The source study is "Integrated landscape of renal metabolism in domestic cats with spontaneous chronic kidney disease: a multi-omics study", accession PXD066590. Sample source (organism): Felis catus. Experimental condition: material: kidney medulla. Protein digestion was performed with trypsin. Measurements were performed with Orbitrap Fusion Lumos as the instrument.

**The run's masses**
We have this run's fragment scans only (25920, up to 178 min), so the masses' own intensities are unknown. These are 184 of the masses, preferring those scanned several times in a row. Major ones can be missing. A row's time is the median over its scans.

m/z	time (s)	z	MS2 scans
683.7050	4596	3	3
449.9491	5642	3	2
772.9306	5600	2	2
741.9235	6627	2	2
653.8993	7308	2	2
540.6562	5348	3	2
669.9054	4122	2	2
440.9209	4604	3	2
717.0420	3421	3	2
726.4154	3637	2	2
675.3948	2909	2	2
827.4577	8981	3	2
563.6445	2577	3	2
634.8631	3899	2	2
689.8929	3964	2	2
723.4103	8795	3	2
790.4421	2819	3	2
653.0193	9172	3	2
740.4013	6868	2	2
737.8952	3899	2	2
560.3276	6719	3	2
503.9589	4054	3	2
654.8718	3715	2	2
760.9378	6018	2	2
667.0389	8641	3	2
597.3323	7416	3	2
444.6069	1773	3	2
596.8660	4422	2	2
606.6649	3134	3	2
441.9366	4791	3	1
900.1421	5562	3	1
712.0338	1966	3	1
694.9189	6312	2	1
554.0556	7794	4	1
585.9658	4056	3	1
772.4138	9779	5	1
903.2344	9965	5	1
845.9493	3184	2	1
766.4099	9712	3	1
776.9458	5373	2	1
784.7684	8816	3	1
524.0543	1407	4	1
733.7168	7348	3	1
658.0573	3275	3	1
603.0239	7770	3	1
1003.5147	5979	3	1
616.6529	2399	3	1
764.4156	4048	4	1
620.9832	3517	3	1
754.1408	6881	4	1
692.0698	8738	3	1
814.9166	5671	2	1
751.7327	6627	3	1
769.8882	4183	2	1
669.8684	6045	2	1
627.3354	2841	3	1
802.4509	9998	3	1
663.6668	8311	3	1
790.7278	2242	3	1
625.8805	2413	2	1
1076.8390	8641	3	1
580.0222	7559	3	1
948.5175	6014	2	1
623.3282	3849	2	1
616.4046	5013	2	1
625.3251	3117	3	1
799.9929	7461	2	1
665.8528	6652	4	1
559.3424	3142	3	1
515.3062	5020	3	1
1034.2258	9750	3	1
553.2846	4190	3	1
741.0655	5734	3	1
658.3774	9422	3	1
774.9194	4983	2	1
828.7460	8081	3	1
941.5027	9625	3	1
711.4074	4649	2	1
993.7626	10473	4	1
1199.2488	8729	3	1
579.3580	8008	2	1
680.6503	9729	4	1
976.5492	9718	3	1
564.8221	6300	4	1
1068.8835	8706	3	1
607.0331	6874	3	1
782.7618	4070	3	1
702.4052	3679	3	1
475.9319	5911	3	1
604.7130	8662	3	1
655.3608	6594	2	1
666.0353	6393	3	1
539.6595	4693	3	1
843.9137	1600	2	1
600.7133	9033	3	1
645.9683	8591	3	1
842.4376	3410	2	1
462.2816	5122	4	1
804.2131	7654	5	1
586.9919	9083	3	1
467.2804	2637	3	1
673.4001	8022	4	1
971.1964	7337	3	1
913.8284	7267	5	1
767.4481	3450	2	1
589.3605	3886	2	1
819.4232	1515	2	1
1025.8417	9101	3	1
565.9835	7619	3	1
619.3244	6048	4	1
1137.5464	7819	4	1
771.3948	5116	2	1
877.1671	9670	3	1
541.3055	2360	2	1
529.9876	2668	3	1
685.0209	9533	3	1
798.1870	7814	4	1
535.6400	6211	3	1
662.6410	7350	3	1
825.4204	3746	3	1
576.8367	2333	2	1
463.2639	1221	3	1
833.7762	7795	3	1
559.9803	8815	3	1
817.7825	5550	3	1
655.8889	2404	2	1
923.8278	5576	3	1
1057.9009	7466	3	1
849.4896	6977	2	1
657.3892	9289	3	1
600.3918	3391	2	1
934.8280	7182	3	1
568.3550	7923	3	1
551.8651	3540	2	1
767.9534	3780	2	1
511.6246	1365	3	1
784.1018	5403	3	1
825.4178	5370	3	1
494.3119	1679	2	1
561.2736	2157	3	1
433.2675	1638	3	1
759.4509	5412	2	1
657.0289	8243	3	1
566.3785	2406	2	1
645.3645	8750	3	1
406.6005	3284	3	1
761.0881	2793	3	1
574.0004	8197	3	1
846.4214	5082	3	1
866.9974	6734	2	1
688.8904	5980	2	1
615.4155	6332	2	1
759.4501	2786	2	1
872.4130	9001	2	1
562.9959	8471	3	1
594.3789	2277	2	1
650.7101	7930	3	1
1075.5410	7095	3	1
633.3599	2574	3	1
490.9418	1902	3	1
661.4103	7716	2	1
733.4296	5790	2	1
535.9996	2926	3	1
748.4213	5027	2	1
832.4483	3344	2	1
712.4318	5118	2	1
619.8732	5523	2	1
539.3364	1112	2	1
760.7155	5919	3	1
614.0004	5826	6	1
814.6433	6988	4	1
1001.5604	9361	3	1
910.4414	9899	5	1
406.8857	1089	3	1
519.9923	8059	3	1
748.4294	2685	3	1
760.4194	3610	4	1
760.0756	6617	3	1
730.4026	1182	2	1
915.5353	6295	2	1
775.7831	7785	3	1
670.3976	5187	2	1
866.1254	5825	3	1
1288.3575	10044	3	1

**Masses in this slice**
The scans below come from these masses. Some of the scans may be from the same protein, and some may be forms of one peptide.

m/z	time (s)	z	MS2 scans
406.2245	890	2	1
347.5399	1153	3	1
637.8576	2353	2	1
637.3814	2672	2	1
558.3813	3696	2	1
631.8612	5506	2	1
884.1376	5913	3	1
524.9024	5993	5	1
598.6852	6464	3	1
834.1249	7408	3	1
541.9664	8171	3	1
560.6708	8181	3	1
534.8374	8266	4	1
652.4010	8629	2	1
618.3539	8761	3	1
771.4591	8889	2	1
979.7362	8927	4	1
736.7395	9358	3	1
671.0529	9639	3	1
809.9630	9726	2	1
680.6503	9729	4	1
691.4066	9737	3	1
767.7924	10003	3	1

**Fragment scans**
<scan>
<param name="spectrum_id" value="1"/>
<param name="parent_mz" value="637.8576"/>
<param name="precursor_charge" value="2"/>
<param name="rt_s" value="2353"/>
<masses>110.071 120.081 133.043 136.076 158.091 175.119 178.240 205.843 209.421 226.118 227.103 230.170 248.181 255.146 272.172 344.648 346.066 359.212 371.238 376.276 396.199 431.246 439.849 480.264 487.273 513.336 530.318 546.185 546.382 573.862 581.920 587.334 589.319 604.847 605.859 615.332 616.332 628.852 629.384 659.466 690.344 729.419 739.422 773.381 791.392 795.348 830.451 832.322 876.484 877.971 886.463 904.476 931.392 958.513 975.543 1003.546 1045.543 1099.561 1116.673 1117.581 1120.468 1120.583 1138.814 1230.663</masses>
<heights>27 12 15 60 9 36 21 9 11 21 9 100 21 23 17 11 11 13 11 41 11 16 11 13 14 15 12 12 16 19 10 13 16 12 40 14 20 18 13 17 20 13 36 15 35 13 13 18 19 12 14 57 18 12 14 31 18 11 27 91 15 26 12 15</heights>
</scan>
Assigned peaks: C(cam) immonium at 133.043, y1-17 at 158.091, y1 at 175.119, cleaved tag at 230.170, y2-17 at 255.146, y2 at 272.172, y3 at 371.238, b2 at 431.246, b3 at 530.318, parent-18(2+) at 628.852, b4 at 690.344, b5-18 at 773.381, b5 at 791.392, a6 at 876.484, b6-18 at 886.463, b6 at 904.476, y8 at 958.513, a7 at 975.543, b7 at 1003.546
Best hit: [+229.1629]-SNVC[+57.0215]TLVPR
Chance of being right: 99%
Could also be: none close
From: Peptidase S1 domain-containing protein (ELANE, A0ABI8A6X0)

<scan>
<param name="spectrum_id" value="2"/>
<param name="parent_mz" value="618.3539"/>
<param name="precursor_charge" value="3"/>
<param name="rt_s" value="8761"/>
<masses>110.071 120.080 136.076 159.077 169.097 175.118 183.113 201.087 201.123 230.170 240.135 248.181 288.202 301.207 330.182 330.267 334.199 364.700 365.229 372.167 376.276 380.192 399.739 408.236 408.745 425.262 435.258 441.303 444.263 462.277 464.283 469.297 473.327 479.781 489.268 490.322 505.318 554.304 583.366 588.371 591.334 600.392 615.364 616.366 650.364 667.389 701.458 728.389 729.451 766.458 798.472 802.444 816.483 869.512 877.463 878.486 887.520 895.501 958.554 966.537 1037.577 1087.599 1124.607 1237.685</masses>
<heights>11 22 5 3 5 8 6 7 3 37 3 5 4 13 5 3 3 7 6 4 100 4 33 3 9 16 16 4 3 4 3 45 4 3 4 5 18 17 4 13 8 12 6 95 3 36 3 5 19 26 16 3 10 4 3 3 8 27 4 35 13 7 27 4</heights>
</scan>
Assigned peaks: H immonium at 110.071, F immonium at 120.080, int SA at 159.077, int PA at 169.097, y1 at 175.118, int LS-18 at 183.113, int AE at 201.087, int LS at 201.123, cleaved tag at 230.170, y2 at 288.202, b1 at 301.207, y5(2+) at 334.199, int LEH at 380.192, y3-17 at 408.236, y3 at 425.262, a3 at 441.303, b3 at 469.297, y4 at 554.304, a4 at 588.371, b4 at 616.366, y5-17 at 650.364, y5 at 667.389, a5 at 701.458, b5 at 729.451, y6 at 766.458, b6-18 at 798.472, b6 at 816.483, b7-18 at 869.512, b7 at 887.520, y7 at 895.501, b8 at 958.554, y8 at 966.537, y9 at 1037.577, b9 at 1087.599, y10 at 1124.607, y11 at 1237.685
Best hit: [+229.1629]-APAFLSAAEVLEHLR
Chance of being right: 99%
Could also be: none close
From: Ketimine reductase mu-crystallin (CRYM, A0ABI7YTM2)

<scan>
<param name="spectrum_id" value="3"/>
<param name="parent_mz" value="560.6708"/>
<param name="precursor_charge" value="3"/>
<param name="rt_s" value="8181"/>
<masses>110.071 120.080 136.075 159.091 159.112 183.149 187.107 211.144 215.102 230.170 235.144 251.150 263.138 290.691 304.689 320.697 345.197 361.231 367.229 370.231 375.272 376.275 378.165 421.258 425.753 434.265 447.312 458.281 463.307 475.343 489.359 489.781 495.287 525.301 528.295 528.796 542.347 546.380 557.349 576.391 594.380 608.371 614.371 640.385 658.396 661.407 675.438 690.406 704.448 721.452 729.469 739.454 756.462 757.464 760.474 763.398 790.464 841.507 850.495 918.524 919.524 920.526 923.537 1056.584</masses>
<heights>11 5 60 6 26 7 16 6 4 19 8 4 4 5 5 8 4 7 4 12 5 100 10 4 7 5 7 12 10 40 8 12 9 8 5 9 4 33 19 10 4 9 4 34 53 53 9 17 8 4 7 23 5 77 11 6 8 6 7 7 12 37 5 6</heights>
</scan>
Assigned peaks: Y immonium at 136.075, int VD-28 at 187.107, int VD at 215.102, cleaved tag at 230.170, int VY-28 at 235.144, int VY at 263.138, b1 at 345.197, y1 at 376.275, int YVD at 378.165, b2 at 458.281, y2 at 475.343, y3 at 546.380, b3 at 557.349, b4-18 at 640.385, b4 at 658.396, y4 at 661.407, a5 at 729.469, b5-18 at 739.454, b5 at 757.464, y5 at 760.474, b6 at 920.526, y6 at 923.537
Best hit: [+229.1629]-DLVTVYVDAVK[+229.1629]
Chance of being right: 99%
Could also be: none close
From: Apolipoprotein A-I (APOA1, A0ABI7YH13)

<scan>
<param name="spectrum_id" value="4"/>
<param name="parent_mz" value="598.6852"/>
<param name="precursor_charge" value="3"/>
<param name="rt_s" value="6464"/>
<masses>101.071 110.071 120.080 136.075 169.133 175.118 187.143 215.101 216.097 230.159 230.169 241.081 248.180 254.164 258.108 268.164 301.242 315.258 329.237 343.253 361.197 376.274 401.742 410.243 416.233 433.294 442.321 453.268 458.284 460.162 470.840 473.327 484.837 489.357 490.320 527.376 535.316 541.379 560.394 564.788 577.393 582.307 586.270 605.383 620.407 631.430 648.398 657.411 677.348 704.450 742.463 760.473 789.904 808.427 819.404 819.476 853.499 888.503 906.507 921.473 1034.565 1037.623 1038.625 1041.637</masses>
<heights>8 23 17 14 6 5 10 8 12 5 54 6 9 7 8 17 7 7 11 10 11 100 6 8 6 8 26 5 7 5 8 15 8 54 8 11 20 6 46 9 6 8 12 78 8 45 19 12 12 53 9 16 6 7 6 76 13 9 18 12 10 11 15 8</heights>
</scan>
Assigned peaks: Q immonium at 101.071, Y immonium at 136.075, int VD at 215.101, int SQ at 216.097, cleaved tag at 230.169, int QE at 258.108, a1 at 301.242, b1 at 329.237, y1 at 376.274, b2 at 442.321, int DSQE at 460.162, y2 at 489.357, y3 at 560.394, a3 at 577.393, b3 at 605.383, y4 at 631.430, b4 at 704.450, y5-18 at 742.463, y5 at 760.473, b5 at 819.476, b6-18 at 888.503, b6 at 906.507, b7 at 1034.565
Best hit: [+229.1629]-VLYVDSQEAALK[+229.1629]
Chance of being right: 99%
Could also be: none close
From: Ketimine reductase mu-crystallin (CRYM, A0ABI7YTM2)

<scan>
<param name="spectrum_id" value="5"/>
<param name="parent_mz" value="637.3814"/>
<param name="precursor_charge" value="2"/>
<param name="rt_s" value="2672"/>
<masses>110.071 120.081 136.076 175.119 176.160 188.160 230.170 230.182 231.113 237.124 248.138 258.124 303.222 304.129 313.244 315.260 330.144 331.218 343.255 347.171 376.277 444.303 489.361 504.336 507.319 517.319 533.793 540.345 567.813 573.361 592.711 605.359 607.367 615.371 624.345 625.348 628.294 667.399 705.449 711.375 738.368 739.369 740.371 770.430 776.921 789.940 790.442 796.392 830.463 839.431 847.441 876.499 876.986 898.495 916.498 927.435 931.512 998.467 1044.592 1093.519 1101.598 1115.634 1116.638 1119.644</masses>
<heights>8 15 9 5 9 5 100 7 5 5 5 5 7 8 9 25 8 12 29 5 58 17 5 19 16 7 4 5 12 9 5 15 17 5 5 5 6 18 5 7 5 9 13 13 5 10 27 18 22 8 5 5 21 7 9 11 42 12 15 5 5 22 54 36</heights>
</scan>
Assigned peaks: none
Best hit: no reliable match

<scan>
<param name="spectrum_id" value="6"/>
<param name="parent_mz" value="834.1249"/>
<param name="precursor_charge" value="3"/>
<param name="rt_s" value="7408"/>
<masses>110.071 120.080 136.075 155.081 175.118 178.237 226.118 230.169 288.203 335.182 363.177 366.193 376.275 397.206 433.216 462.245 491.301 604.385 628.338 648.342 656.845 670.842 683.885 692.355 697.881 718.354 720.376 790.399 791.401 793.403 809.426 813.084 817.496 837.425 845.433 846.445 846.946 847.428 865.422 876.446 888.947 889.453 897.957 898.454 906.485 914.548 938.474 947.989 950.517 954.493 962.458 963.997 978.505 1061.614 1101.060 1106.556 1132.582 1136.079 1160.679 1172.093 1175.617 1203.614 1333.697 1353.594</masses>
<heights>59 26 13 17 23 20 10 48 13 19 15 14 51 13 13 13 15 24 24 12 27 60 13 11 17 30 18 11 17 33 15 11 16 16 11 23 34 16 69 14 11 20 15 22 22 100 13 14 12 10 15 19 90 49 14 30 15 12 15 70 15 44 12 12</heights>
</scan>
Assigned peaks: H immonium at 110.071, F immonium at 120.080, int PG at 155.081, int PGA at 226.118, cleaved tag at 230.169, int PGAH at 363.177, y1 at 376.275, int PGAHV at 462.245, y2 at 491.301, y3 at 604.385, b11(2+) at 670.842, b5 at 718.354, b12(2+) at 720.376, y6 at 817.496, a6 at 837.425, b6 at 865.422, y7 at 914.548, a7 at 950.517, b7 at 978.505, y8 at 1061.614, b9 at 1132.582, y9 at 1160.679, a10 at 1175.617, b10 at 1203.614
Best hit: [+229.1629]-SESQGFLPGAHVFPGGVLDK[+229.1629]
Chance of being right: 99%
Could also be: none close
From: Acyl-coenzyme A diphosphatase NUDT19 (NUDT19, A0ABI7W7I0)

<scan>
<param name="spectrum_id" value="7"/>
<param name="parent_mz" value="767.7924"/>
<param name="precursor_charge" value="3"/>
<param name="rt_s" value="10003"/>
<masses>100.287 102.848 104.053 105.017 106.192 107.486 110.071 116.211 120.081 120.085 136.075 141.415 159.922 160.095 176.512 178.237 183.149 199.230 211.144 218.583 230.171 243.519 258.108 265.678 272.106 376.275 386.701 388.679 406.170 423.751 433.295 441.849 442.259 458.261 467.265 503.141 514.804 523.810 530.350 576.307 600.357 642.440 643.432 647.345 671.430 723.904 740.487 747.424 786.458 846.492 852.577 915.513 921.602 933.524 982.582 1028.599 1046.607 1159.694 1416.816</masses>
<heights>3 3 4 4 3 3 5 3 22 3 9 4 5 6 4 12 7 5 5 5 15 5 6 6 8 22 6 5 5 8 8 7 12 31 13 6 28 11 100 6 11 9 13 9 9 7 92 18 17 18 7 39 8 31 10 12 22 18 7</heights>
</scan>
Assigned peaks: M immonium at 104.053, F immonium at 120.081, int IP-28 at 183.149, int IP at 211.144, cleaved tag at 230.171, int EQ at 258.108, y3(2+) at 265.678, y1 at 376.275, y2 at 433.295, y3 at 530.350, b3 at 600.357, y4 at 643.432, y5 at 740.487, b4 at 747.424, b5 at 846.492, b6-18 at 915.513, b6 at 933.524, b7-18 at 1028.599, b7 at 1046.607, b8 at 1159.694
Best hit: [+229.1629]-LEQFVSILMASIPLPGK[+229.1629]
Chance of being right: 99%
Could also be: none close
From: Purine nucleoside phosphorylase (PNP, A0ABI7XWD4)

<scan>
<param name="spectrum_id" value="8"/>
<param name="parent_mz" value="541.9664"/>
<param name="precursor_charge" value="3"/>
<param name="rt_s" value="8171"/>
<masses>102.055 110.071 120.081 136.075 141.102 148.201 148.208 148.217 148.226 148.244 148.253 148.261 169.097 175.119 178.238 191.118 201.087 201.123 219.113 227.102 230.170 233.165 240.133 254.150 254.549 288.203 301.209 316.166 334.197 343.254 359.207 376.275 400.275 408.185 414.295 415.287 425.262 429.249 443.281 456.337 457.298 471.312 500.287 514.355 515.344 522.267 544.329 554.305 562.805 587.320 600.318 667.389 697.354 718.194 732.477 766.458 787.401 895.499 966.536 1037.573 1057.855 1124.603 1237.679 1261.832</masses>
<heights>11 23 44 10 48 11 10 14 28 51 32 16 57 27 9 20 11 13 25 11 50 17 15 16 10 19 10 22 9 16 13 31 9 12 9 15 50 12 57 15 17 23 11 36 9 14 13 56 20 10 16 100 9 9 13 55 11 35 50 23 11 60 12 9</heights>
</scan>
Compared with scan 2, this peptide measures about 229.16 Da lighter. Recurring here: scan 2's y5, y5(2+), y6, y7, y8, y9, y10 and y11. Moved by the same mass: scan 2's b3 to 240.133, b5 to 500.287, b6 to 587.320.
Assigned peaks: E immonium at 102.055, H immonium at 110.071, F immonium at 120.081, a2 at 141.102, b2 at 169.097, y1 at 175.119, int AF-28 at 191.118, int AE at 201.087, int LS at 201.123, int AF at 219.113, b3 at 240.133, y2 at 288.203, int PAF at 316.166, y5(2+) at 334.197, y3 at 425.262, int PAFL at 429.249, b5 at 500.287, y4 at 554.305, y10(2+) at 562.805, b6 at 587.320, y5 at 667.389, y6 at 766.458, y7 at 895.499, y8 at 966.536, y9 at 1037.573, y10 at 1124.603, y11 at 1237.679
Best hit: APAFLSAAEVLEHLR
Chance of being right: 99%
Could also be: none close
From: Ketimine reductase mu-crystallin (CRYM, A0ABI7YTM2)

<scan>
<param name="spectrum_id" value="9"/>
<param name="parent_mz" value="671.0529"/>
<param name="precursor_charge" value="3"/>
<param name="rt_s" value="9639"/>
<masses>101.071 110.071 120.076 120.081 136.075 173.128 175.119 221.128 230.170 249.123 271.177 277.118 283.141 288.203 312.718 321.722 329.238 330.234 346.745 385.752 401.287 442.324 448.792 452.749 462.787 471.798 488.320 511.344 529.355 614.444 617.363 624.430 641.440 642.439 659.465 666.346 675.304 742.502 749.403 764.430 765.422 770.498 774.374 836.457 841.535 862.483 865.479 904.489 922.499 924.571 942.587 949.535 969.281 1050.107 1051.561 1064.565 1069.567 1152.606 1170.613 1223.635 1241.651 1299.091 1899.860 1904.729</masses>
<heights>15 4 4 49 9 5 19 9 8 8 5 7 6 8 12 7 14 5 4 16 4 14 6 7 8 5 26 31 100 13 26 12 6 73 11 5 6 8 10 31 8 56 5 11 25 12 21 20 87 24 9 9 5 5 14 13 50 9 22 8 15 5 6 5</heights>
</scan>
Assigned peaks: Q immonium at 101.071, F immonium at 120.081, y1 at 175.119, int TF-28 at 221.128, cleaved tag at 230.170, int TF at 249.123, y2-17 at 271.177, int FE at 277.118, y2 at 288.203, b1 at 329.238, y3 at 401.287, b2 at 442.324, y8-18(2+) at 452.749, y4 at 488.320, b3-18 at 511.344, b3 at 529.355, a4 at 614.444, y5 at 617.363, b4-18 at 624.430, b4 at 642.439, a5 at 742.502, y6 at 764.430, b5 at 770.498, b6 at 841.535, y7 at 865.479, y8-18 at 904.489, y8 at 922.499, b7-18 at 924.571, b7 at 942.587, y9-18 at 1051.561, y9 at 1069.567, y10-18 at 1152.606, y10 at 1170.613, y11-18 at 1223.635, y11 at 1241.651
Best hit: [+229.1629]-VLSLQATFGTFESILR
Chance of being right: 99%
Could also be: none close
From: Cytoskeleton associated protein 4 (CKAP4, A0ABI7ZVG0)

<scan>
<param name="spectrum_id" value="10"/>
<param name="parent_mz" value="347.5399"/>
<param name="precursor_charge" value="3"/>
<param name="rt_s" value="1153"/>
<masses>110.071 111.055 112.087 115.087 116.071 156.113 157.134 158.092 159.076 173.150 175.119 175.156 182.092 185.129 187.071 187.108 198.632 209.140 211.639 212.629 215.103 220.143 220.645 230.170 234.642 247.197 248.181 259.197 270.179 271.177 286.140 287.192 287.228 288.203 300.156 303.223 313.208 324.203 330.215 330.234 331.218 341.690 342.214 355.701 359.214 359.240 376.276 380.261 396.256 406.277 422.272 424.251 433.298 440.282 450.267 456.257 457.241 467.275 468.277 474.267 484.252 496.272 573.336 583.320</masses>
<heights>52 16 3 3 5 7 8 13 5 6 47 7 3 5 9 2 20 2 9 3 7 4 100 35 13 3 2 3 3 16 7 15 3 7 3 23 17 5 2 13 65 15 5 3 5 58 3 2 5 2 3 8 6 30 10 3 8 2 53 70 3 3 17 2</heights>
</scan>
Assigned peaks: H immonium at 110.071, R-17 immonium at 112.087, int AL-28 at 157.134, y1-17 at 158.092, int DA-28 at 159.076, y1 at 175.119, int AL at 185.129, int DA at 187.071, int VD-28 at 187.108, int VD at 215.103, cleaved tag at 230.170, b2(2+) at 234.642, y2-17 at 271.177, int VDA at 286.140, y2 at 288.203, int DAL at 300.156, a1 at 303.223, b1 at 331.218, b4(2+) at 341.690, y3-17 at 342.214, y6(2+) at 355.701, y3 at 359.240, a2 at 440.282, b2-18 at 450.267, y4-18 at 456.257, y4-17 at 457.241, b2 at 468.277, y4 at 474.267, y5 at 573.336
Best hit: [+229.1629]-THVDALR
Chance of being right: 99%
Could also be: none close
From: Apolipoprotein A-I (APOA1, A0ABI7YH13)

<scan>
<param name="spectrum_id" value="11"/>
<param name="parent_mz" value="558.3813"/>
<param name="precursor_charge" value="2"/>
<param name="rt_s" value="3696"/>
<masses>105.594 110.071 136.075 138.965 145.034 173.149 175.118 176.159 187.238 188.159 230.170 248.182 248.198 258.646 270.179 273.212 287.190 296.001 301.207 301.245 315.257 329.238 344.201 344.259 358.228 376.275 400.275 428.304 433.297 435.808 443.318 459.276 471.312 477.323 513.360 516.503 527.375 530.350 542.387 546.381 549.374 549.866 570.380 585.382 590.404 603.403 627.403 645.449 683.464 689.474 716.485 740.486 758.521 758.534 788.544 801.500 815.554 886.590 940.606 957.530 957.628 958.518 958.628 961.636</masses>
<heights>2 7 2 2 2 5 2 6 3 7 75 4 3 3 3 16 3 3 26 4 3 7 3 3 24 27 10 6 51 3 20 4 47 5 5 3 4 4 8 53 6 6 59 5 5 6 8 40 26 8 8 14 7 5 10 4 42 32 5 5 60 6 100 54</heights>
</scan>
Assigned peaks: none
Best hit: none found

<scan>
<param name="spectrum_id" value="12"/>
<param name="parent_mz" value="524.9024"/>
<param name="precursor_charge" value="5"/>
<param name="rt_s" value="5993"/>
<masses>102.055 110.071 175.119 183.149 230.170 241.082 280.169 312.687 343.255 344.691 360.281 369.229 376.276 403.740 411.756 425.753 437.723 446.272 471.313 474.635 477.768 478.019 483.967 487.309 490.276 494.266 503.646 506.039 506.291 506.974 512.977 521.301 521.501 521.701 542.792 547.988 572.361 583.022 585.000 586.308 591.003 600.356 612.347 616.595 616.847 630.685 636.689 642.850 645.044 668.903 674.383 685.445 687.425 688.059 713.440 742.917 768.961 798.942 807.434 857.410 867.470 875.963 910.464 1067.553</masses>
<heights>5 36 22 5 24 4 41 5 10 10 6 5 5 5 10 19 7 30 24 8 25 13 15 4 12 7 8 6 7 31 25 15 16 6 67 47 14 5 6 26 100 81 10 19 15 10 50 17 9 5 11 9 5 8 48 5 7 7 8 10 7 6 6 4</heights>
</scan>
Assigned peaks: E immonium at 102.055, H immonium at 110.071, y1 at 175.119, cleaved tag at 230.170, y4(2+) at 280.169, b1 at 343.255, y5(2+) at 344.691, b5(2+) at 425.753, y7(2+) at 437.723, b7(3+) at 446.272, b2 at 471.313, b8(3+) at 483.967, int EK[+229.1629] at 487.309, b6(2+) at 490.276, y8(2+) at 494.266, b9(3+) at 512.977, parent-18(5+) at 521.301, parent-17(5+) at 521.501, parent-17(5+) iso1 at 521.701, y9(2+) at 542.792, y12(3+) at 547.988, a3 at 572.361, b11(3+) at 583.022, y10(2+) at 586.308, y13(3+) at 591.003, b3 at 600.356, y14(3+) at 636.689, y11(2+) at 642.850, b13(3+) at 645.044, b7(2+) at 668.903, y15(3+) at 674.383, a4 at 685.445, int EK[+229.1629]LS at 687.425, b14(3+) at 688.059, b4 at 713.440, b9(2+) at 768.961, y7-17 at 857.410, y9-17 at 1067.553
Best hit: [+229.1629]-LQELHEK[+229.1629]LSPLGEELRDR
Chance of being right: 99%
Could also be: none close
From: Apolipoprotein A-I (APOA1, A0ABI7YH13)

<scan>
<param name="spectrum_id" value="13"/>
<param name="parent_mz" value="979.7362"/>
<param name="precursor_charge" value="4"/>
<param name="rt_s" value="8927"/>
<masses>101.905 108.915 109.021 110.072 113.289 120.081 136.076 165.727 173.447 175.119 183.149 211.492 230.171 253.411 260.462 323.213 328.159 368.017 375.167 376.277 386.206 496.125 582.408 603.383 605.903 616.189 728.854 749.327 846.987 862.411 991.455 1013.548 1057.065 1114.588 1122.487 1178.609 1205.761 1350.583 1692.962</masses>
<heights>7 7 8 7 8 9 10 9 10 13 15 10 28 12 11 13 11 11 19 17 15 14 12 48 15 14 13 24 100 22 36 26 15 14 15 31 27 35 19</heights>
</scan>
Assigned peaks: F immonium at 120.081, Y immonium at 136.076, y1 at 175.119, cleaved tag at 230.171, y8(2+) at 603.383, b4 at 749.327, y13(2+) at 846.987, b5 at 862.411, b6 at 991.455, y16(2+) at 1013.548, y17(2+) at 1057.065, b7 at 1122.487, y19(2+) at 1178.609, y8 at 1205.761, b10 at 1350.583, y13 at 1692.962
Best hit: [+229.1629]-NMNC[+57.0215]IEMGGNPLENSGFEPGAFDGLK[+229.1629]LNYLR
Chance of being right: 90%
Could also be: none close
From: Biglycan (ATP2B3, A0ABI7VSF1)

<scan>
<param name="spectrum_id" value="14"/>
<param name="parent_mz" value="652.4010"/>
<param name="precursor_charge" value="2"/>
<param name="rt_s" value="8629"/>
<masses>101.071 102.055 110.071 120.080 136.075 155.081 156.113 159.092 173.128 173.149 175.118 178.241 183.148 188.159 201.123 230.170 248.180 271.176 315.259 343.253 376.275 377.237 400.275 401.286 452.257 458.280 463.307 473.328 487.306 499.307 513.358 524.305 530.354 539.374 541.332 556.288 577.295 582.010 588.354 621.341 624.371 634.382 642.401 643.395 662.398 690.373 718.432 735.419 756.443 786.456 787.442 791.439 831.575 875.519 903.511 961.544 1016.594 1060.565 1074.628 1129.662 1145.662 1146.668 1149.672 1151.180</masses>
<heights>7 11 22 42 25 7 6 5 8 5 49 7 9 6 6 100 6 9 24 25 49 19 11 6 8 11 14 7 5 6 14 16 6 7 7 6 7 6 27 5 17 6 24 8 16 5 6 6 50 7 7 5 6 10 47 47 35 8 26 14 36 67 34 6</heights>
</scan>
Assigned peaks: E immonium at 102.055, F immonium at 120.080, y1 at 175.118, cleaved tag at 230.170, y2-17 at 271.176, a1 at 315.259, b1 at 343.253, b2 at 400.275, y3 at 401.286, b3 at 513.358, b4 at 642.401, parent-18(2+) at 643.395, y5 at 662.398, b5 at 756.443, y6 at 791.439, a6 at 875.519, b6 at 903.511, y8 at 961.544, b7 at 1016.594
Best hit: [+229.1629]-IGLENFLLR
Chance of being right: 99%
Could also be: none close
From: PX domain-containing protein (SNX4, A0ABI7X5T3)

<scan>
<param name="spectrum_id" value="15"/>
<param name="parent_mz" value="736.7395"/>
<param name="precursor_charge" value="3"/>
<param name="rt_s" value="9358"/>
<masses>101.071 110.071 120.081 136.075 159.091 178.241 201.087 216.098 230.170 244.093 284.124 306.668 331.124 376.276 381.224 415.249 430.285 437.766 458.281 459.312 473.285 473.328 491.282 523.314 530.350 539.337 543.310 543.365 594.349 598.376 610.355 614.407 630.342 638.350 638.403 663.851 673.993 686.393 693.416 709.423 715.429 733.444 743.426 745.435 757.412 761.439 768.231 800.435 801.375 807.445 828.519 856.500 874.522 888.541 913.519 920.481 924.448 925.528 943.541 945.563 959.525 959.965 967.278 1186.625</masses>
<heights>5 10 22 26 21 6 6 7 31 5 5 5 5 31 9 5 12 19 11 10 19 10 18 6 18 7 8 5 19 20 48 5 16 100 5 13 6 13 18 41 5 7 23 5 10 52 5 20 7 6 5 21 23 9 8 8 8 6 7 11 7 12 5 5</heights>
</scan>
Assigned peaks: Y immonium at 136.075, cleaved tag at 230.170, y1 at 376.276, b2 at 430.285, y2-64 at 459.312, y2 at 523.314, y3-64 at 530.350, y3 at 594.349, b4 at 598.376, y4-64 at 693.416, a5 at 733.444, b5-18 at 743.426, y4 at 757.412, b5 at 761.439, b6 at 874.522, y5 at 920.481, b7 at 945.563
Best hit: [+229.1629]-SIPAYLAETLYYAM[+15.9949]K[+229.1629]
Chance of being right: 99%
Could also be: none close
From: Annexin (ANXA5, A0ABI7XV86)

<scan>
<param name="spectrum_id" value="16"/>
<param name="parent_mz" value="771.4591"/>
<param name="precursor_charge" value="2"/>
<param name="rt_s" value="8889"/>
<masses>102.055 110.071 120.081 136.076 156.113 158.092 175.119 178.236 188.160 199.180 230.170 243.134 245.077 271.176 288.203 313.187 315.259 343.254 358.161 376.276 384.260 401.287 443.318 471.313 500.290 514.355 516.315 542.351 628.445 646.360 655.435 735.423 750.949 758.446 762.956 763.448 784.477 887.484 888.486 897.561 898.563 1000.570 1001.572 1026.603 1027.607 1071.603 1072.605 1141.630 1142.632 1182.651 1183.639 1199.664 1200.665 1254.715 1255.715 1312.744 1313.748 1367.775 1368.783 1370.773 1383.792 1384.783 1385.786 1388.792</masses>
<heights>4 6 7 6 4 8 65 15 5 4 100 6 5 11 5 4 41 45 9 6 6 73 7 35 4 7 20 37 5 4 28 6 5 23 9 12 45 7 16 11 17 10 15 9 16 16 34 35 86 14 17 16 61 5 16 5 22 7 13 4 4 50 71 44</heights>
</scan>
Assigned peaks: E immonium at 102.055, y1-17 at 158.092, y1 at 175.119, cleaved tag at 230.170, int IE at 243.134, int ED at 245.077, y2-17 at 271.176, y2 at 288.203, int QAI at 313.187, a1 at 315.259, b1 at 343.254, int LED at 358.161, y3-17 at 384.260, y3 at 401.287, a2 at 443.318, b2 at 471.313, a3 at 514.355, y4 at 516.315, b3 at 542.351, b4 at 655.435, y6 at 758.446, b5 at 784.477, y7 at 887.484, b6 at 897.561, y8 at 1000.570, b7 at 1026.603, y9 at 1071.603, b8 at 1141.630, y10 at 1199.664, b9 at 1254.715
Best hit: [+229.1629]-IQAIELEDLLR
Chance of being right: 99%
Could also be: none close
From: Biglycan (ATP2B3, A0ABI7VSF1)

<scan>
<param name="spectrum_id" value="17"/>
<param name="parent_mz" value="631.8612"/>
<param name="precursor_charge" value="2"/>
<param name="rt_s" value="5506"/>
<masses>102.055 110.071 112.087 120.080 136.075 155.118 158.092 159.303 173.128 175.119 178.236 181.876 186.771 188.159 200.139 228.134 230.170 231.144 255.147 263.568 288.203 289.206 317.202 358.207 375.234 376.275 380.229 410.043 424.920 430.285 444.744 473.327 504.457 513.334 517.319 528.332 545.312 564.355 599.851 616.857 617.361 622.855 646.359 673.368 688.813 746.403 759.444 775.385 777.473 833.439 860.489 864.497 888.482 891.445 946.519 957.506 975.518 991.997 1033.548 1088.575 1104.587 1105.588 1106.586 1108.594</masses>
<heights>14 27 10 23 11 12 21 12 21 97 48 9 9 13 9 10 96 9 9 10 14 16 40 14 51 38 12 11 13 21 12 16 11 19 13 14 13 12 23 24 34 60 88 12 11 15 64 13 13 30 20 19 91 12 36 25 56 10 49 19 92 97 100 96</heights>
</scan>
Assigned peaks: E immonium at 102.055, R-17 immonium at 112.087, y1-17 at 158.092, y1 at 175.119, cleaved tag at 230.170, y2 at 288.203, a1 at 289.206, b1 at 317.202, y3-17 at 358.207, y3 at 375.234, b2 at 430.285, b3 at 517.319, y5 at 617.361, parent-18(2+) at 622.855, b4 at 646.359, y6 at 746.403, b5 at 759.444, y7 at 833.439, a6 at 860.489, b6 at 888.482, y8 at 946.519, b7-18 at 957.506, b7 at 975.518
Best hit: [+229.1629]-SLSELESLR
Chance of being right: 99%
Could also be: none close
From: Oxysterol-binding protein (OSBP, A0ABI8APW9)

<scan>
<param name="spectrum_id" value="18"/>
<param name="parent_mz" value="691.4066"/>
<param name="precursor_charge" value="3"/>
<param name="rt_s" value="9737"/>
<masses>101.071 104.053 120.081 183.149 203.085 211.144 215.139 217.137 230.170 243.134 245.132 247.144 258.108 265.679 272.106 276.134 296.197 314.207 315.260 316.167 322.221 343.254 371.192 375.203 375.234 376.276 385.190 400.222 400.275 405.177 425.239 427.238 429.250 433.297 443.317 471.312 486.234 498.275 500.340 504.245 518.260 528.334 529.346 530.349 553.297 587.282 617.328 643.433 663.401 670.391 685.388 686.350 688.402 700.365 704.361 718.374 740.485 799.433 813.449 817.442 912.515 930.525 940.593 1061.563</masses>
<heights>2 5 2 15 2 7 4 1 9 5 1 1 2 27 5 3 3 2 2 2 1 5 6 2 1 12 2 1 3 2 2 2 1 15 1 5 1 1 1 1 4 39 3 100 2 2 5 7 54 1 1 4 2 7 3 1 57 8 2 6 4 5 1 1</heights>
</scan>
Relative to scan 7, this peptide measures about 229.16 Da lighter. Shared peaks include that scan's y1, y2, y3, y3(2+), y4 and y5. Moved by the same mass: scan 7's b3 to 371.192, b4 to 518.260, b5 to 617.328, b6 to 704.361, b7 to 817.442.
Assigned peaks: Q immonium at 101.071, M immonium at 104.053, F immonium at 120.081, int IP-28 at 183.149, int MA at 203.085, int IP at 211.144, a2 at 215.139, int LM-28 at 217.137, cleaved tag at 230.170, b2 at 243.134, int LM at 245.132, int FV at 247.144, int EQ at 258.108, y3(2+) at 265.679, int QF at 276.134, int SIL-18 at 296.197, int SIL at 314.207, int LMA at 316.167, y4(2+) at 322.221, b3 at 371.192, int QFV at 375.203, y1 at 376.276, int EQF at 405.177, int ILMA at 429.250, y2 at 433.297, int EQFV at 504.245, b4 at 518.260, y3 at 530.349, b5 at 617.328, y4 at 643.433, b6-18 at 686.350, b6 at 704.361, y5 at 740.485, b7-18 at 799.433, b7 at 817.442, b8-18 at 912.515, b8 at 930.525, y7 at 940.593, b9 at 1061.563
Best hit: LEQFVSILMASIPLPGK[+229.1629]
Chance of being right: 99%
Could also be: none close
From: Purine nucleoside phosphorylase (PNP, A0ABI7XWD4)

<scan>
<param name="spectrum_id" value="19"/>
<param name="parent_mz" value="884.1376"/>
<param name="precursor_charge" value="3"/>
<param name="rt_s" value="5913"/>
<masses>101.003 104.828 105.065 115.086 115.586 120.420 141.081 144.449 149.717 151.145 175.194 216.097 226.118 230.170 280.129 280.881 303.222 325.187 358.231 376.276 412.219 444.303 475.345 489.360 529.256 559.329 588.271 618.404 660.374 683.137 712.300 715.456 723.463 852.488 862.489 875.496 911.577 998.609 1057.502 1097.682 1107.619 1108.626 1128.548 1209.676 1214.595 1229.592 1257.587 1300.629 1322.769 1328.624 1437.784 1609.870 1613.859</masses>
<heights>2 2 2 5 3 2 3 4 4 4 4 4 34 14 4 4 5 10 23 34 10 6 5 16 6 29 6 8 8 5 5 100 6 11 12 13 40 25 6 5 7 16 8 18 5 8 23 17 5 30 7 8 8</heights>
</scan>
Assigned peaks: b2 at 216.097, int PQ at 226.118, cleaved tag at 230.170, int PQV at 325.187, y4(2+) at 358.231, y1 at 376.276, int PQVS at 412.219, y2 at 489.360, b9(2+) at 529.256, b5 at 588.271, y3 at 618.404, y4 at 715.456, y14-18(2+) at 852.488, y6 at 911.577, y7 at 998.609, b9 at 1057.502, y8 at 1097.682, b10 at 1128.548, a11 at 1229.592, b11 at 1257.587, a12 at 1300.629, b12 at 1328.624
Best hit: SQTDRPPFQAEAPQVSPVPELK[+229.1629]
Chance of being right: 99%
Could also be: none close
From: Histidine-rich glycoprotein (HRG, A0ABI7ZG80)

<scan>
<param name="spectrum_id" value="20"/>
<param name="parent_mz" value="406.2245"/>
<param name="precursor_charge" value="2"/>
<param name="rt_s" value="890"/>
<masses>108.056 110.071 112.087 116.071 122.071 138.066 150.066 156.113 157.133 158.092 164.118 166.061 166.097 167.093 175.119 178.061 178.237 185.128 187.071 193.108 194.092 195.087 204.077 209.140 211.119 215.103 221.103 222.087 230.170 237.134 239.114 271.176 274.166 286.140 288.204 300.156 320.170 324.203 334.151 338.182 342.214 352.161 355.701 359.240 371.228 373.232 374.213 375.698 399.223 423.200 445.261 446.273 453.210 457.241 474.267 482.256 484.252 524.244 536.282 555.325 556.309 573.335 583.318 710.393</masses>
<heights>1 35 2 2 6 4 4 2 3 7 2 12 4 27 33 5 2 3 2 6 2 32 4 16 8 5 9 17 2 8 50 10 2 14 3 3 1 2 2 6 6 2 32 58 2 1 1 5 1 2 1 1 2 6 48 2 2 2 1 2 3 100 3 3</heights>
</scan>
Relative to scan 10, this peptide measures about 229.16 Da lighter. Recurring here: that scan's y1, y2, y3, y4, y5 and y6(2+). Shifted by that mass: scan 10's b2 to 239.114.
Assigned peaks: H immonium at 110.071, R-17 immonium at 112.087, int AL-28 at 157.133, y1-17 at 158.092, y1 at 175.119, int AL at 185.128, int DA at 187.071, int HV-28 at 209.140, a2 at 211.119, int VD at 215.103, b2-18 at 221.103, int HV at 237.134, b2 at 239.114, y2-17 at 271.176, int VDA at 286.140, y2 at 288.204, int DAL at 300.156, b3-18 at 320.170, b3 at 338.182, y3-17 at 342.214, int HVD at 352.161, y6(2+) at 355.701, y3 at 359.240, int VDAL at 399.223, int HVDA at 423.200, b4 at 453.210, y4-17 at 457.241, y4 at 474.267, b5 at 524.244, y5-18 at 555.325, y5-17 at 556.309, y5 at 573.335, y6 at 710.393
Best hit: THVDALR
Chance of being right: 99%
Could also be: none close
From: Apolipoprotein A-I (APOA1, A0ABI7YH13)

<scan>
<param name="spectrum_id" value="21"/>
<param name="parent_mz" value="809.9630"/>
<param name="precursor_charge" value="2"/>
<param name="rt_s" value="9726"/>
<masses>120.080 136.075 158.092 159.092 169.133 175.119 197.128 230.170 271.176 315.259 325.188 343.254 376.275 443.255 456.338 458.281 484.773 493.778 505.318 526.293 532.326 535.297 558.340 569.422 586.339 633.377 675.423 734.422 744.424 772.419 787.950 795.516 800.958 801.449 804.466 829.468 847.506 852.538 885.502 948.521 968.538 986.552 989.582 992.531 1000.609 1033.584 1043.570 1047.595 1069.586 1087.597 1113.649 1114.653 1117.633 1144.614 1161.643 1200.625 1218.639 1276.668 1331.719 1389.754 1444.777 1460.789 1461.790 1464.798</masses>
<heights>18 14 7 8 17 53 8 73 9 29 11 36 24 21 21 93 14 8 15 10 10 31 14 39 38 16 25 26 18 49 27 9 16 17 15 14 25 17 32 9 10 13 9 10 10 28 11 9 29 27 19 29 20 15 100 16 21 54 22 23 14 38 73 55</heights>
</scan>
Assigned peaks: y1-17 at 158.092, W immonium at 159.092, y1 at 175.119, cleaved tag at 230.170, y2-17 at 271.176, a1 at 315.259, b1 at 343.254, b2 at 458.281, y4 at 532.326, a3 at 558.340, b3 at 586.339, y5 at 633.377, y6 at 734.422, a4 at 744.424, b4 at 772.419, parent-18(2+) at 800.958, parent-17(2+) at 801.449, y7 at 847.506, b5 at 885.502, b6-18 at 968.538, b6 at 986.552, y8 at 1033.584, b7-18 at 1069.586, b7 at 1087.597, y9-17 at 1144.614, y9 at 1161.643, b8-18 at 1200.625, b8 at 1218.639, y10 at 1276.668, b9 at 1331.719
Best hit: [+229.1629]-LDQWLTTMLLR
Chance of being right: 99%
Could also be: none close
From: NSF attachment protein alpha (NAPA, A0ABI8AB29)

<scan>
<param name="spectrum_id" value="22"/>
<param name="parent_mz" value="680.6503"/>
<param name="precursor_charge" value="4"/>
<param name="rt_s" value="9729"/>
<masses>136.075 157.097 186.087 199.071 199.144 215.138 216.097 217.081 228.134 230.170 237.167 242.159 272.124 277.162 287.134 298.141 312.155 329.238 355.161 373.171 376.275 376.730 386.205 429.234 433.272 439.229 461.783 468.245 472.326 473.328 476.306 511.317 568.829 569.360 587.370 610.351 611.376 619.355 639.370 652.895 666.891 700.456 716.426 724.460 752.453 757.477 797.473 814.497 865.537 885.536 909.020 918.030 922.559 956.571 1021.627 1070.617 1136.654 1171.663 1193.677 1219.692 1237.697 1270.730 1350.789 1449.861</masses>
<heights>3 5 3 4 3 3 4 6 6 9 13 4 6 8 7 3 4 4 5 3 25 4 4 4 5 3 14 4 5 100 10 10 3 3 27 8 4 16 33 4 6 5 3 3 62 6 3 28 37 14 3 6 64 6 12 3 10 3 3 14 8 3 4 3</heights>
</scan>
Assigned peaks: Y immonium at 136.075, int GV at 157.097, int NA at 186.087, int DT-18 at 199.071, int VV at 199.144, int TL at 215.138, int TN at 216.097, int DT at 217.081, int LN at 228.134, cleaved tag at 230.170, y2(2+) at 237.167, int GVD at 272.124, int TNA at 287.134, b1 at 329.238, int GVDT at 373.171, y1 at 376.275, int VTNA at 386.205, int VDTL at 429.234, y2 at 473.328, b2 at 476.306, y3-18 at 569.360, y3 at 587.370, a3 at 611.376, b3 at 639.370, y4 at 700.456, a4 at 724.460, b4 at 752.453, y5 at 757.477, y6-17 at 797.473, y6 at 814.497, b5 at 865.537, y7 at 885.536, b6 at 922.559, y8 at 956.571, b7 at 1021.627, y9 at 1070.617, b8 at 1136.654, y10 at 1171.663, b9-18 at 1219.692, b9 at 1237.697, y11 at 1270.730, b10 at 1350.789, b11 at 1449.861
Best hit: [+229.1629]-VFYLLGVDTLVVTNAAGGLNPK[+229.1629]
Chance of being right: 99%
Could also be: none close
From: Purine nucleoside phosphorylase (PNP, A0ABI7XWD4)

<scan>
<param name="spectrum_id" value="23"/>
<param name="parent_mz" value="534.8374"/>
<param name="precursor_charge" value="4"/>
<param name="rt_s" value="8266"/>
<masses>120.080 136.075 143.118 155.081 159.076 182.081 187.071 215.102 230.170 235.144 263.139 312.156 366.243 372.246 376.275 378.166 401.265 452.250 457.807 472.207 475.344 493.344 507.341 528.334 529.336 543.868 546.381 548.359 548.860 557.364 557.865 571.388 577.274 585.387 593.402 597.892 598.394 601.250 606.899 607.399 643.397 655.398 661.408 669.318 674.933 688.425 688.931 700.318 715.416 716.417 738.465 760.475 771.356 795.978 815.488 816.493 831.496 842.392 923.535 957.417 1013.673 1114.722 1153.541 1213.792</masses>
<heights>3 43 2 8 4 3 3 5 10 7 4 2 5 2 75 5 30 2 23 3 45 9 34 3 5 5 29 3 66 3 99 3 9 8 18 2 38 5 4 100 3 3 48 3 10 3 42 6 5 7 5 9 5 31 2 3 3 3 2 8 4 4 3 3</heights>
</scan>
Compared with scan 3, this peptide measures about 456.33 Da heavier. Recurring here: scan 3's y1, y2, y3, y4, y5 and y6. Moved by the same mass: scan 3's b3 to 1013.673 (b5 here), b4 to 1114.722 (b6 here), b5 to 1213.792 (b7 here).
Assigned peaks: Y immonium at 136.075, int DA-28 at 159.076, int DA at 187.071, int VD at 215.102, cleaved tag at 230.170, int VY-28 at 235.144, int VY at 263.139, y1 at 376.275, int YVD at 378.166, b3(2+) at 401.265, b4(2+) at 457.807, y2 at 475.344, b5(2+) at 507.341, y3 at 546.381, b6-18(2+) at 548.860, b6(2+) at 557.865, b7-18(2+) at 598.394, b7(2+) at 607.399, y4-18 at 643.397, y4 at 661.408, b8(2+) at 688.931, b9(2+) at 738.465, y5 at 760.475, b10(2+) at 795.978, b11(2+) at 831.496, y6 at 923.535, b5 at 1013.673, b6 at 1114.722, b7 at 1213.792
Best hit: [+229.1629]-VK[+229.1629]DLVTVYVDAVK[+229.1629]
Chance of being right: 99%
Could also be: none close
From: Apolipoprotein A-I (APOA1, A0ABI7YH13)

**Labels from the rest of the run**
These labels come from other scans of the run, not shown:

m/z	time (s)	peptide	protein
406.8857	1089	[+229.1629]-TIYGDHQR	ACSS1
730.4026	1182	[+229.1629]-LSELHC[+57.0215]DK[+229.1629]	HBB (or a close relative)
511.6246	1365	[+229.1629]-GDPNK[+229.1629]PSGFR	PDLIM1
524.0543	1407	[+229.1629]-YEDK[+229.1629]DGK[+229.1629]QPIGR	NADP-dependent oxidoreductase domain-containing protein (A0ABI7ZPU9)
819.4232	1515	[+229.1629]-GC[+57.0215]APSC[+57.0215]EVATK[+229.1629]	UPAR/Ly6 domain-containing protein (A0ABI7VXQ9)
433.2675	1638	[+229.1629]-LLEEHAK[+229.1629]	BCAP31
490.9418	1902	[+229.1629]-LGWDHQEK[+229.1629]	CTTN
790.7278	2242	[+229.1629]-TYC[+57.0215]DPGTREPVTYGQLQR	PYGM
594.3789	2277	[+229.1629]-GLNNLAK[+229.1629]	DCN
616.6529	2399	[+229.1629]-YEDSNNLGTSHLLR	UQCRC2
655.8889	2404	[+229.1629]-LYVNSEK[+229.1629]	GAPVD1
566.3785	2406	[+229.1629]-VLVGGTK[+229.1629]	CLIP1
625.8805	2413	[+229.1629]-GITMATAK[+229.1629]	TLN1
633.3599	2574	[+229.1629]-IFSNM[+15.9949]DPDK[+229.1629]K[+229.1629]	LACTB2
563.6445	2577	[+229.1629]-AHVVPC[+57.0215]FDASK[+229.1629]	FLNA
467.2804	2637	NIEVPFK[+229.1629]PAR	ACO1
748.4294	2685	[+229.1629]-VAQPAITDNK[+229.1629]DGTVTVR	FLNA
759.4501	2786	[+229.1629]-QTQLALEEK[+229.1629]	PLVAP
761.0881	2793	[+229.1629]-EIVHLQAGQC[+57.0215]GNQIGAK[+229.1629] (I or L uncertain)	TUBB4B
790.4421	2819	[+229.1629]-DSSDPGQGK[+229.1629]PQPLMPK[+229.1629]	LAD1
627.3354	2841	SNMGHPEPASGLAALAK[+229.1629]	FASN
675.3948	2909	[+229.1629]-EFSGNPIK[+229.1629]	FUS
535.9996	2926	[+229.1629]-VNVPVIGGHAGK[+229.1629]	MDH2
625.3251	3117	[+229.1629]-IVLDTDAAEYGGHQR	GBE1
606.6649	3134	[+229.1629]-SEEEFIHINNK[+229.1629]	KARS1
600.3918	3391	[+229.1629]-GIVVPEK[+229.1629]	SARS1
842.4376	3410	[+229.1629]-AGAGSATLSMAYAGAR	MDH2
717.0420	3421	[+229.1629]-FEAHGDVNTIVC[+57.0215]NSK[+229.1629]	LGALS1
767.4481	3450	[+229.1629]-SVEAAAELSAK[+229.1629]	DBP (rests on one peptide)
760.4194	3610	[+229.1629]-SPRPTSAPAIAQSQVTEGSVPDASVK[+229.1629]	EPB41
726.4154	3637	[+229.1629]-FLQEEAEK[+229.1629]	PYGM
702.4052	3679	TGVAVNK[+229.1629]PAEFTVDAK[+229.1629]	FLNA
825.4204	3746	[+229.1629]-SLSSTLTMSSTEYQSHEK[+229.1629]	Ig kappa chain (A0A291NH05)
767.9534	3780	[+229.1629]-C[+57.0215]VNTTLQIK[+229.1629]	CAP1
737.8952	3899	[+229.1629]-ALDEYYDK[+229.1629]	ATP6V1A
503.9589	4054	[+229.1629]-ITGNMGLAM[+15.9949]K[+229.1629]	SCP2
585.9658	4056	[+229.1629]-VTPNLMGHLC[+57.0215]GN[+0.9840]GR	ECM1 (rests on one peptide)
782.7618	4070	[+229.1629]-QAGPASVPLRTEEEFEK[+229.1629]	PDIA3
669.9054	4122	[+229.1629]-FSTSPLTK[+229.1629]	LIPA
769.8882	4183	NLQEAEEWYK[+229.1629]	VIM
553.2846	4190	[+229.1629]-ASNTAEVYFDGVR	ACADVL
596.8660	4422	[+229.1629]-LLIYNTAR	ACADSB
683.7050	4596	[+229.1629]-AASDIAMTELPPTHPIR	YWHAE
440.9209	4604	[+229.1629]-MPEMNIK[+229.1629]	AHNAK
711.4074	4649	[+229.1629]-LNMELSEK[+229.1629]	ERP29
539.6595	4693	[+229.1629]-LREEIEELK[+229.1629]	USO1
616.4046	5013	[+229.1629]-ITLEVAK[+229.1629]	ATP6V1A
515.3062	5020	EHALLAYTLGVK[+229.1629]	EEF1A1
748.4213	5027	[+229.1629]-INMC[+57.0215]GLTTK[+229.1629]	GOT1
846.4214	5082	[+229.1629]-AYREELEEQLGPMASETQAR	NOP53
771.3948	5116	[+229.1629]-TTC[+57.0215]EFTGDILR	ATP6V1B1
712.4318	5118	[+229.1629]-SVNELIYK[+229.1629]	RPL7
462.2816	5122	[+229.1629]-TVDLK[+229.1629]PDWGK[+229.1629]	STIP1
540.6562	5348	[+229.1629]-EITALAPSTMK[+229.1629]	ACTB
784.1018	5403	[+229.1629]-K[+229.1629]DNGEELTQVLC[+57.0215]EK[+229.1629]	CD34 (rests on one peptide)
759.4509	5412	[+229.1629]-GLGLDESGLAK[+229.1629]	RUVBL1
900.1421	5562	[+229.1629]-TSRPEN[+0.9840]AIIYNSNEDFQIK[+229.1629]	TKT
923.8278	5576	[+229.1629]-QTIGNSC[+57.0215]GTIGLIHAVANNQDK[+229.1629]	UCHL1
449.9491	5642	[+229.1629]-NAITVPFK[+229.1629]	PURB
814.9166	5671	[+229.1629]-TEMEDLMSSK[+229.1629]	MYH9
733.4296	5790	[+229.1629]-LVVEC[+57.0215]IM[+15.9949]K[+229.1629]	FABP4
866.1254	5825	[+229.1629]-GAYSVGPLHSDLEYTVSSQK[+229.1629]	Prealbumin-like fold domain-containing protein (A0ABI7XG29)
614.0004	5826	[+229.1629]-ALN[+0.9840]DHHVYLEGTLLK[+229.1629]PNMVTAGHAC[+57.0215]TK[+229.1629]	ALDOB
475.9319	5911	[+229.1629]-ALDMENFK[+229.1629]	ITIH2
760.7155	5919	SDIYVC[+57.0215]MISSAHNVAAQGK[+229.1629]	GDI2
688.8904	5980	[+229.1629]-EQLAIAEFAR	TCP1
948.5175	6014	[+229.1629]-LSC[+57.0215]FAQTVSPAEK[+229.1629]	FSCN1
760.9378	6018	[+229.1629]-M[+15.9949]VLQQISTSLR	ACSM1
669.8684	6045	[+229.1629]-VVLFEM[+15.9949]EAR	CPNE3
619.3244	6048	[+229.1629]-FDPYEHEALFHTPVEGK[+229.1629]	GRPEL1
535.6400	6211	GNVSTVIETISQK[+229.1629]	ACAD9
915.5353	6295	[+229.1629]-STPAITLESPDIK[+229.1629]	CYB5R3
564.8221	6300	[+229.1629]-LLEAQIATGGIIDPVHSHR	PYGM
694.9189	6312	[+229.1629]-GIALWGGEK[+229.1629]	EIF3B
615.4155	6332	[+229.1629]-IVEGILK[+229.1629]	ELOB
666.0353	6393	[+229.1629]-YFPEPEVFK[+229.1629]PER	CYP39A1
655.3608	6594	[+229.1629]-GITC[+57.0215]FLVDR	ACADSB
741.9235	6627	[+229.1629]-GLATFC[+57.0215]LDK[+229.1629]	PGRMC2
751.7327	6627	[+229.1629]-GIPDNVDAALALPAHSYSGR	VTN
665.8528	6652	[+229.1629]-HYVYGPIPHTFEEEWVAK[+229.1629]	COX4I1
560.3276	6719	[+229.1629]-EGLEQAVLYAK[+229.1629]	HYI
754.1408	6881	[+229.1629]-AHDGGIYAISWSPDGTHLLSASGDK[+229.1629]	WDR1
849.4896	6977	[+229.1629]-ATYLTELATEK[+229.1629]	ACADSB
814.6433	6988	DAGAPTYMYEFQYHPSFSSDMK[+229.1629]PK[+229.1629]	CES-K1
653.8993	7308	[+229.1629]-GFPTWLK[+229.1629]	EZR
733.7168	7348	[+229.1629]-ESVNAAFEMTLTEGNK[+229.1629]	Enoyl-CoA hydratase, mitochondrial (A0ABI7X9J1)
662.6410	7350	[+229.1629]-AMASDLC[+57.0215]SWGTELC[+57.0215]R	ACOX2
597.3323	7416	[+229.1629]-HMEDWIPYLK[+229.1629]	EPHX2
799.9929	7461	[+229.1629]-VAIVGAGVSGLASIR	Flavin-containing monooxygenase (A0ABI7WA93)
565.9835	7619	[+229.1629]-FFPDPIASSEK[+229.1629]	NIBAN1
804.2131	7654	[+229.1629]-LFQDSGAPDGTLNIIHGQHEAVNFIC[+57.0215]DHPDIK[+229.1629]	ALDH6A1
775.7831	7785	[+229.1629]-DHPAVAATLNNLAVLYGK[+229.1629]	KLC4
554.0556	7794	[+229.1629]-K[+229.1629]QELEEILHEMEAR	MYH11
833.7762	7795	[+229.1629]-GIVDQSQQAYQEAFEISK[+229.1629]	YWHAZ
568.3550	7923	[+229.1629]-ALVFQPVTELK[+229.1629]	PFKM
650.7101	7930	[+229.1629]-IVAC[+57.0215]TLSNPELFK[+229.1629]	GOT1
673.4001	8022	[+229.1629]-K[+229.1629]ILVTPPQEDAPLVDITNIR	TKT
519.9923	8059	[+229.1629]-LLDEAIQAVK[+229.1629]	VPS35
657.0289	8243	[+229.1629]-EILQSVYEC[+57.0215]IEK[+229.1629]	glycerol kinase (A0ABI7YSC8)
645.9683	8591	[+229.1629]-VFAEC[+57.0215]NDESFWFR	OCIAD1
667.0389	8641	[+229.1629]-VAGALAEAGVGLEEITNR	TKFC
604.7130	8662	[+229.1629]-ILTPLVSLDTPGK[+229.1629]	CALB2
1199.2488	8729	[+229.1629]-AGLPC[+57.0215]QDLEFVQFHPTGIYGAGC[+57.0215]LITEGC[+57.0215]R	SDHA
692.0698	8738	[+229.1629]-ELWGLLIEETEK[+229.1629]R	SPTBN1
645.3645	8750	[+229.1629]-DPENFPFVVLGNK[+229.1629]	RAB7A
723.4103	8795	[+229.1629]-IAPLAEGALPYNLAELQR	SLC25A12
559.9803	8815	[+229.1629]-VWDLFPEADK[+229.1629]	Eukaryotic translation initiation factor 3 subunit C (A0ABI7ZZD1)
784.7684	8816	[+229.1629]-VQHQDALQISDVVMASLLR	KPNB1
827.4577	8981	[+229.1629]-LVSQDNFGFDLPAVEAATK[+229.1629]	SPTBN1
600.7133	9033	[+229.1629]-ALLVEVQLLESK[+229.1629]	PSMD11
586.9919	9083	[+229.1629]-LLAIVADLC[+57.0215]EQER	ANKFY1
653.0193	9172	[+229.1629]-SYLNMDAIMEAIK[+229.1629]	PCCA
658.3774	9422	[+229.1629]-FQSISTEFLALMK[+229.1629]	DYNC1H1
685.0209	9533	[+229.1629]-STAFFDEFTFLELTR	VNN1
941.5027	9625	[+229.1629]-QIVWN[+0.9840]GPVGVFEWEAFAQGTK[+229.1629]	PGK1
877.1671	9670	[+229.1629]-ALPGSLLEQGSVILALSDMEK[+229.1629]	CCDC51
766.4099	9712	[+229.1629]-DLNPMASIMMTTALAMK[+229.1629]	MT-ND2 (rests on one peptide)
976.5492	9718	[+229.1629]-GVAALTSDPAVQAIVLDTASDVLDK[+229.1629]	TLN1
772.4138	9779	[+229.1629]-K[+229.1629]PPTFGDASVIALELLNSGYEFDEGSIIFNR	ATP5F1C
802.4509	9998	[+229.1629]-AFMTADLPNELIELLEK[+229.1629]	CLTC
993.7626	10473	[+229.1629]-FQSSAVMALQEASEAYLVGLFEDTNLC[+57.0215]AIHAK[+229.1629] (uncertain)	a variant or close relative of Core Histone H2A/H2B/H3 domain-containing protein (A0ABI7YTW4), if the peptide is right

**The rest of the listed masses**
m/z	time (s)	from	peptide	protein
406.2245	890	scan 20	THVDALR	APOA1
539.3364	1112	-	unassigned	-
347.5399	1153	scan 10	[+229.1629]-THVDALR	APOA1
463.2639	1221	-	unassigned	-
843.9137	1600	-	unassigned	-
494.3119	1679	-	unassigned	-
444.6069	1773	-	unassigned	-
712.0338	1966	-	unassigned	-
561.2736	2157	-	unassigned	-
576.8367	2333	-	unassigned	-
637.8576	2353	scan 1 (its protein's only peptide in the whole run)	[+229.1629]-SNVC[+57.0215]TLVPR	ELANE (rests on one peptide)
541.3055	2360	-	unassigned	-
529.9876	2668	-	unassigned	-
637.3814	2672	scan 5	unassigned	-
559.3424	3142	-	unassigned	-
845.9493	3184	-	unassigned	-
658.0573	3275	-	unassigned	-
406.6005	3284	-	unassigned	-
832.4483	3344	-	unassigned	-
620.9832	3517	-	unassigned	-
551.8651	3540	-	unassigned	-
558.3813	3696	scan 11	unassigned	-
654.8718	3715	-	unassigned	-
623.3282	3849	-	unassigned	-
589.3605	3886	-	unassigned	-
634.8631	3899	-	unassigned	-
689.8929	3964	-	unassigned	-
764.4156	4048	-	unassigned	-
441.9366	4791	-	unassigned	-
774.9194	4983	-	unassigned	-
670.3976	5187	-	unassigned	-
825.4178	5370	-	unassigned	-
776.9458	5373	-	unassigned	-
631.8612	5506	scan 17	[+229.1629]-SLSELESLR	OSBP
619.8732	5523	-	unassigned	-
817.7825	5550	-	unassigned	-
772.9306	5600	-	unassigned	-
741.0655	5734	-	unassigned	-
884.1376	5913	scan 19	SQTDRPPFQAEAPQVSPVPELK[+229.1629]	HRG
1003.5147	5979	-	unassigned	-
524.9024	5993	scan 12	[+229.1629]-LQELHEK[+229.1629]LSPLGEELRDR	APOA1
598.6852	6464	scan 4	[+229.1629]-VLYVDSQEAALK[+229.1629]	CRYM
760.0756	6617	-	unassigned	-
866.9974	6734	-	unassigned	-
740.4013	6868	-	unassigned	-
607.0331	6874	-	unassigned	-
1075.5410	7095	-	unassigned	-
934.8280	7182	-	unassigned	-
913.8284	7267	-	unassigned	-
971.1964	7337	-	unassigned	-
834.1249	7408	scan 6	[+229.1629]-SESQGFLPGAHVFPGGVLDK[+229.1629]	NUDT19
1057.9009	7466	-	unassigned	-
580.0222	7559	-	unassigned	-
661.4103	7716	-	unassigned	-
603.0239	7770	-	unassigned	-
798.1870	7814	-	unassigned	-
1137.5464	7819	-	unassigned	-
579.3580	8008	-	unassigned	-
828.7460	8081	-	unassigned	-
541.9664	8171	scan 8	APAFLSAAEVLEHLR	CRYM
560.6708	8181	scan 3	[+229.1629]-DLVTVYVDAVK[+229.1629]	APOA1
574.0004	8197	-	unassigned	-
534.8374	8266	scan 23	[+229.1629]-VK[+229.1629]DLVTVYVDAVK[+229.1629]	APOA1
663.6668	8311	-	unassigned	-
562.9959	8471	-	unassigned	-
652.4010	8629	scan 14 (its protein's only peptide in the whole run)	[+229.1629]-IGLENFLLR	SNX4 (rests on one peptide)
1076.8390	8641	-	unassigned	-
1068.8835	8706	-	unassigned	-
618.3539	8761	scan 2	[+229.1629]-APAFLSAAEVLEHLR	CRYM
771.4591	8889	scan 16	[+229.1629]-IQAIELEDLLR	ATP2B3
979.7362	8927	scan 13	[+229.1629]-NMNC[+57.0215]IEMGGNPLENSGFEPGAFDGLK[+229.1629]LNYLR	ATP2B3
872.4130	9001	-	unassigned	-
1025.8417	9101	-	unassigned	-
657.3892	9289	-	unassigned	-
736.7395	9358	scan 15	[+229.1629]-SIPAYLAETLYYAM[+15.9949]K[+229.1629]	ANXA5
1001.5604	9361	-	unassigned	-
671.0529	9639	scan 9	[+229.1629]-VLSLQATFGTFESILR	CKAP4
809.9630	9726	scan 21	[+229.1629]-LDQWLTTMLLR	NAPA
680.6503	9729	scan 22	[+229.1629]-VFYLLGVDTLVVTNAAGGLNPK[+229.1629]	PNP
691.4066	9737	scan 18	LEQFVSILMASIPLPGK[+229.1629]	PNP
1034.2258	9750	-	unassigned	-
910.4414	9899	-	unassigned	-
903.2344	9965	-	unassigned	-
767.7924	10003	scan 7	[+229.1629]-LEQFVSILMASIPLPGK[+229.1629]	PNP
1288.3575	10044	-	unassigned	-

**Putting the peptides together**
- Scans 2, 4 and 8: 2 peptides of Ketimine reductase mu-crystallin (CRYM, A0ABI7YTM2). These scans cover residues 4-18 and 245-256 of its 314 residues.
- Scans 3, 10, 12, 20 and 23: 4 peptides of Apolipoprotein A-I (APOA1, A0ABI7YH13). These scans cover residues 84-96, 207-224 and 227-233 of its 316 residues.
- Scans 7, 18 and 22: 2 peptides of Purine nucleoside phosphorylase (PNP, A0ABI7XWD4). These scans cover residues 116-137 and 285-301 of its 303 residues.
- Scans 13 and 16: 2 peptides of Biglycan (ATP2B3, A0ABI7VSF1). These scans cover residues 277-307 and 334-344 of its 461 residues.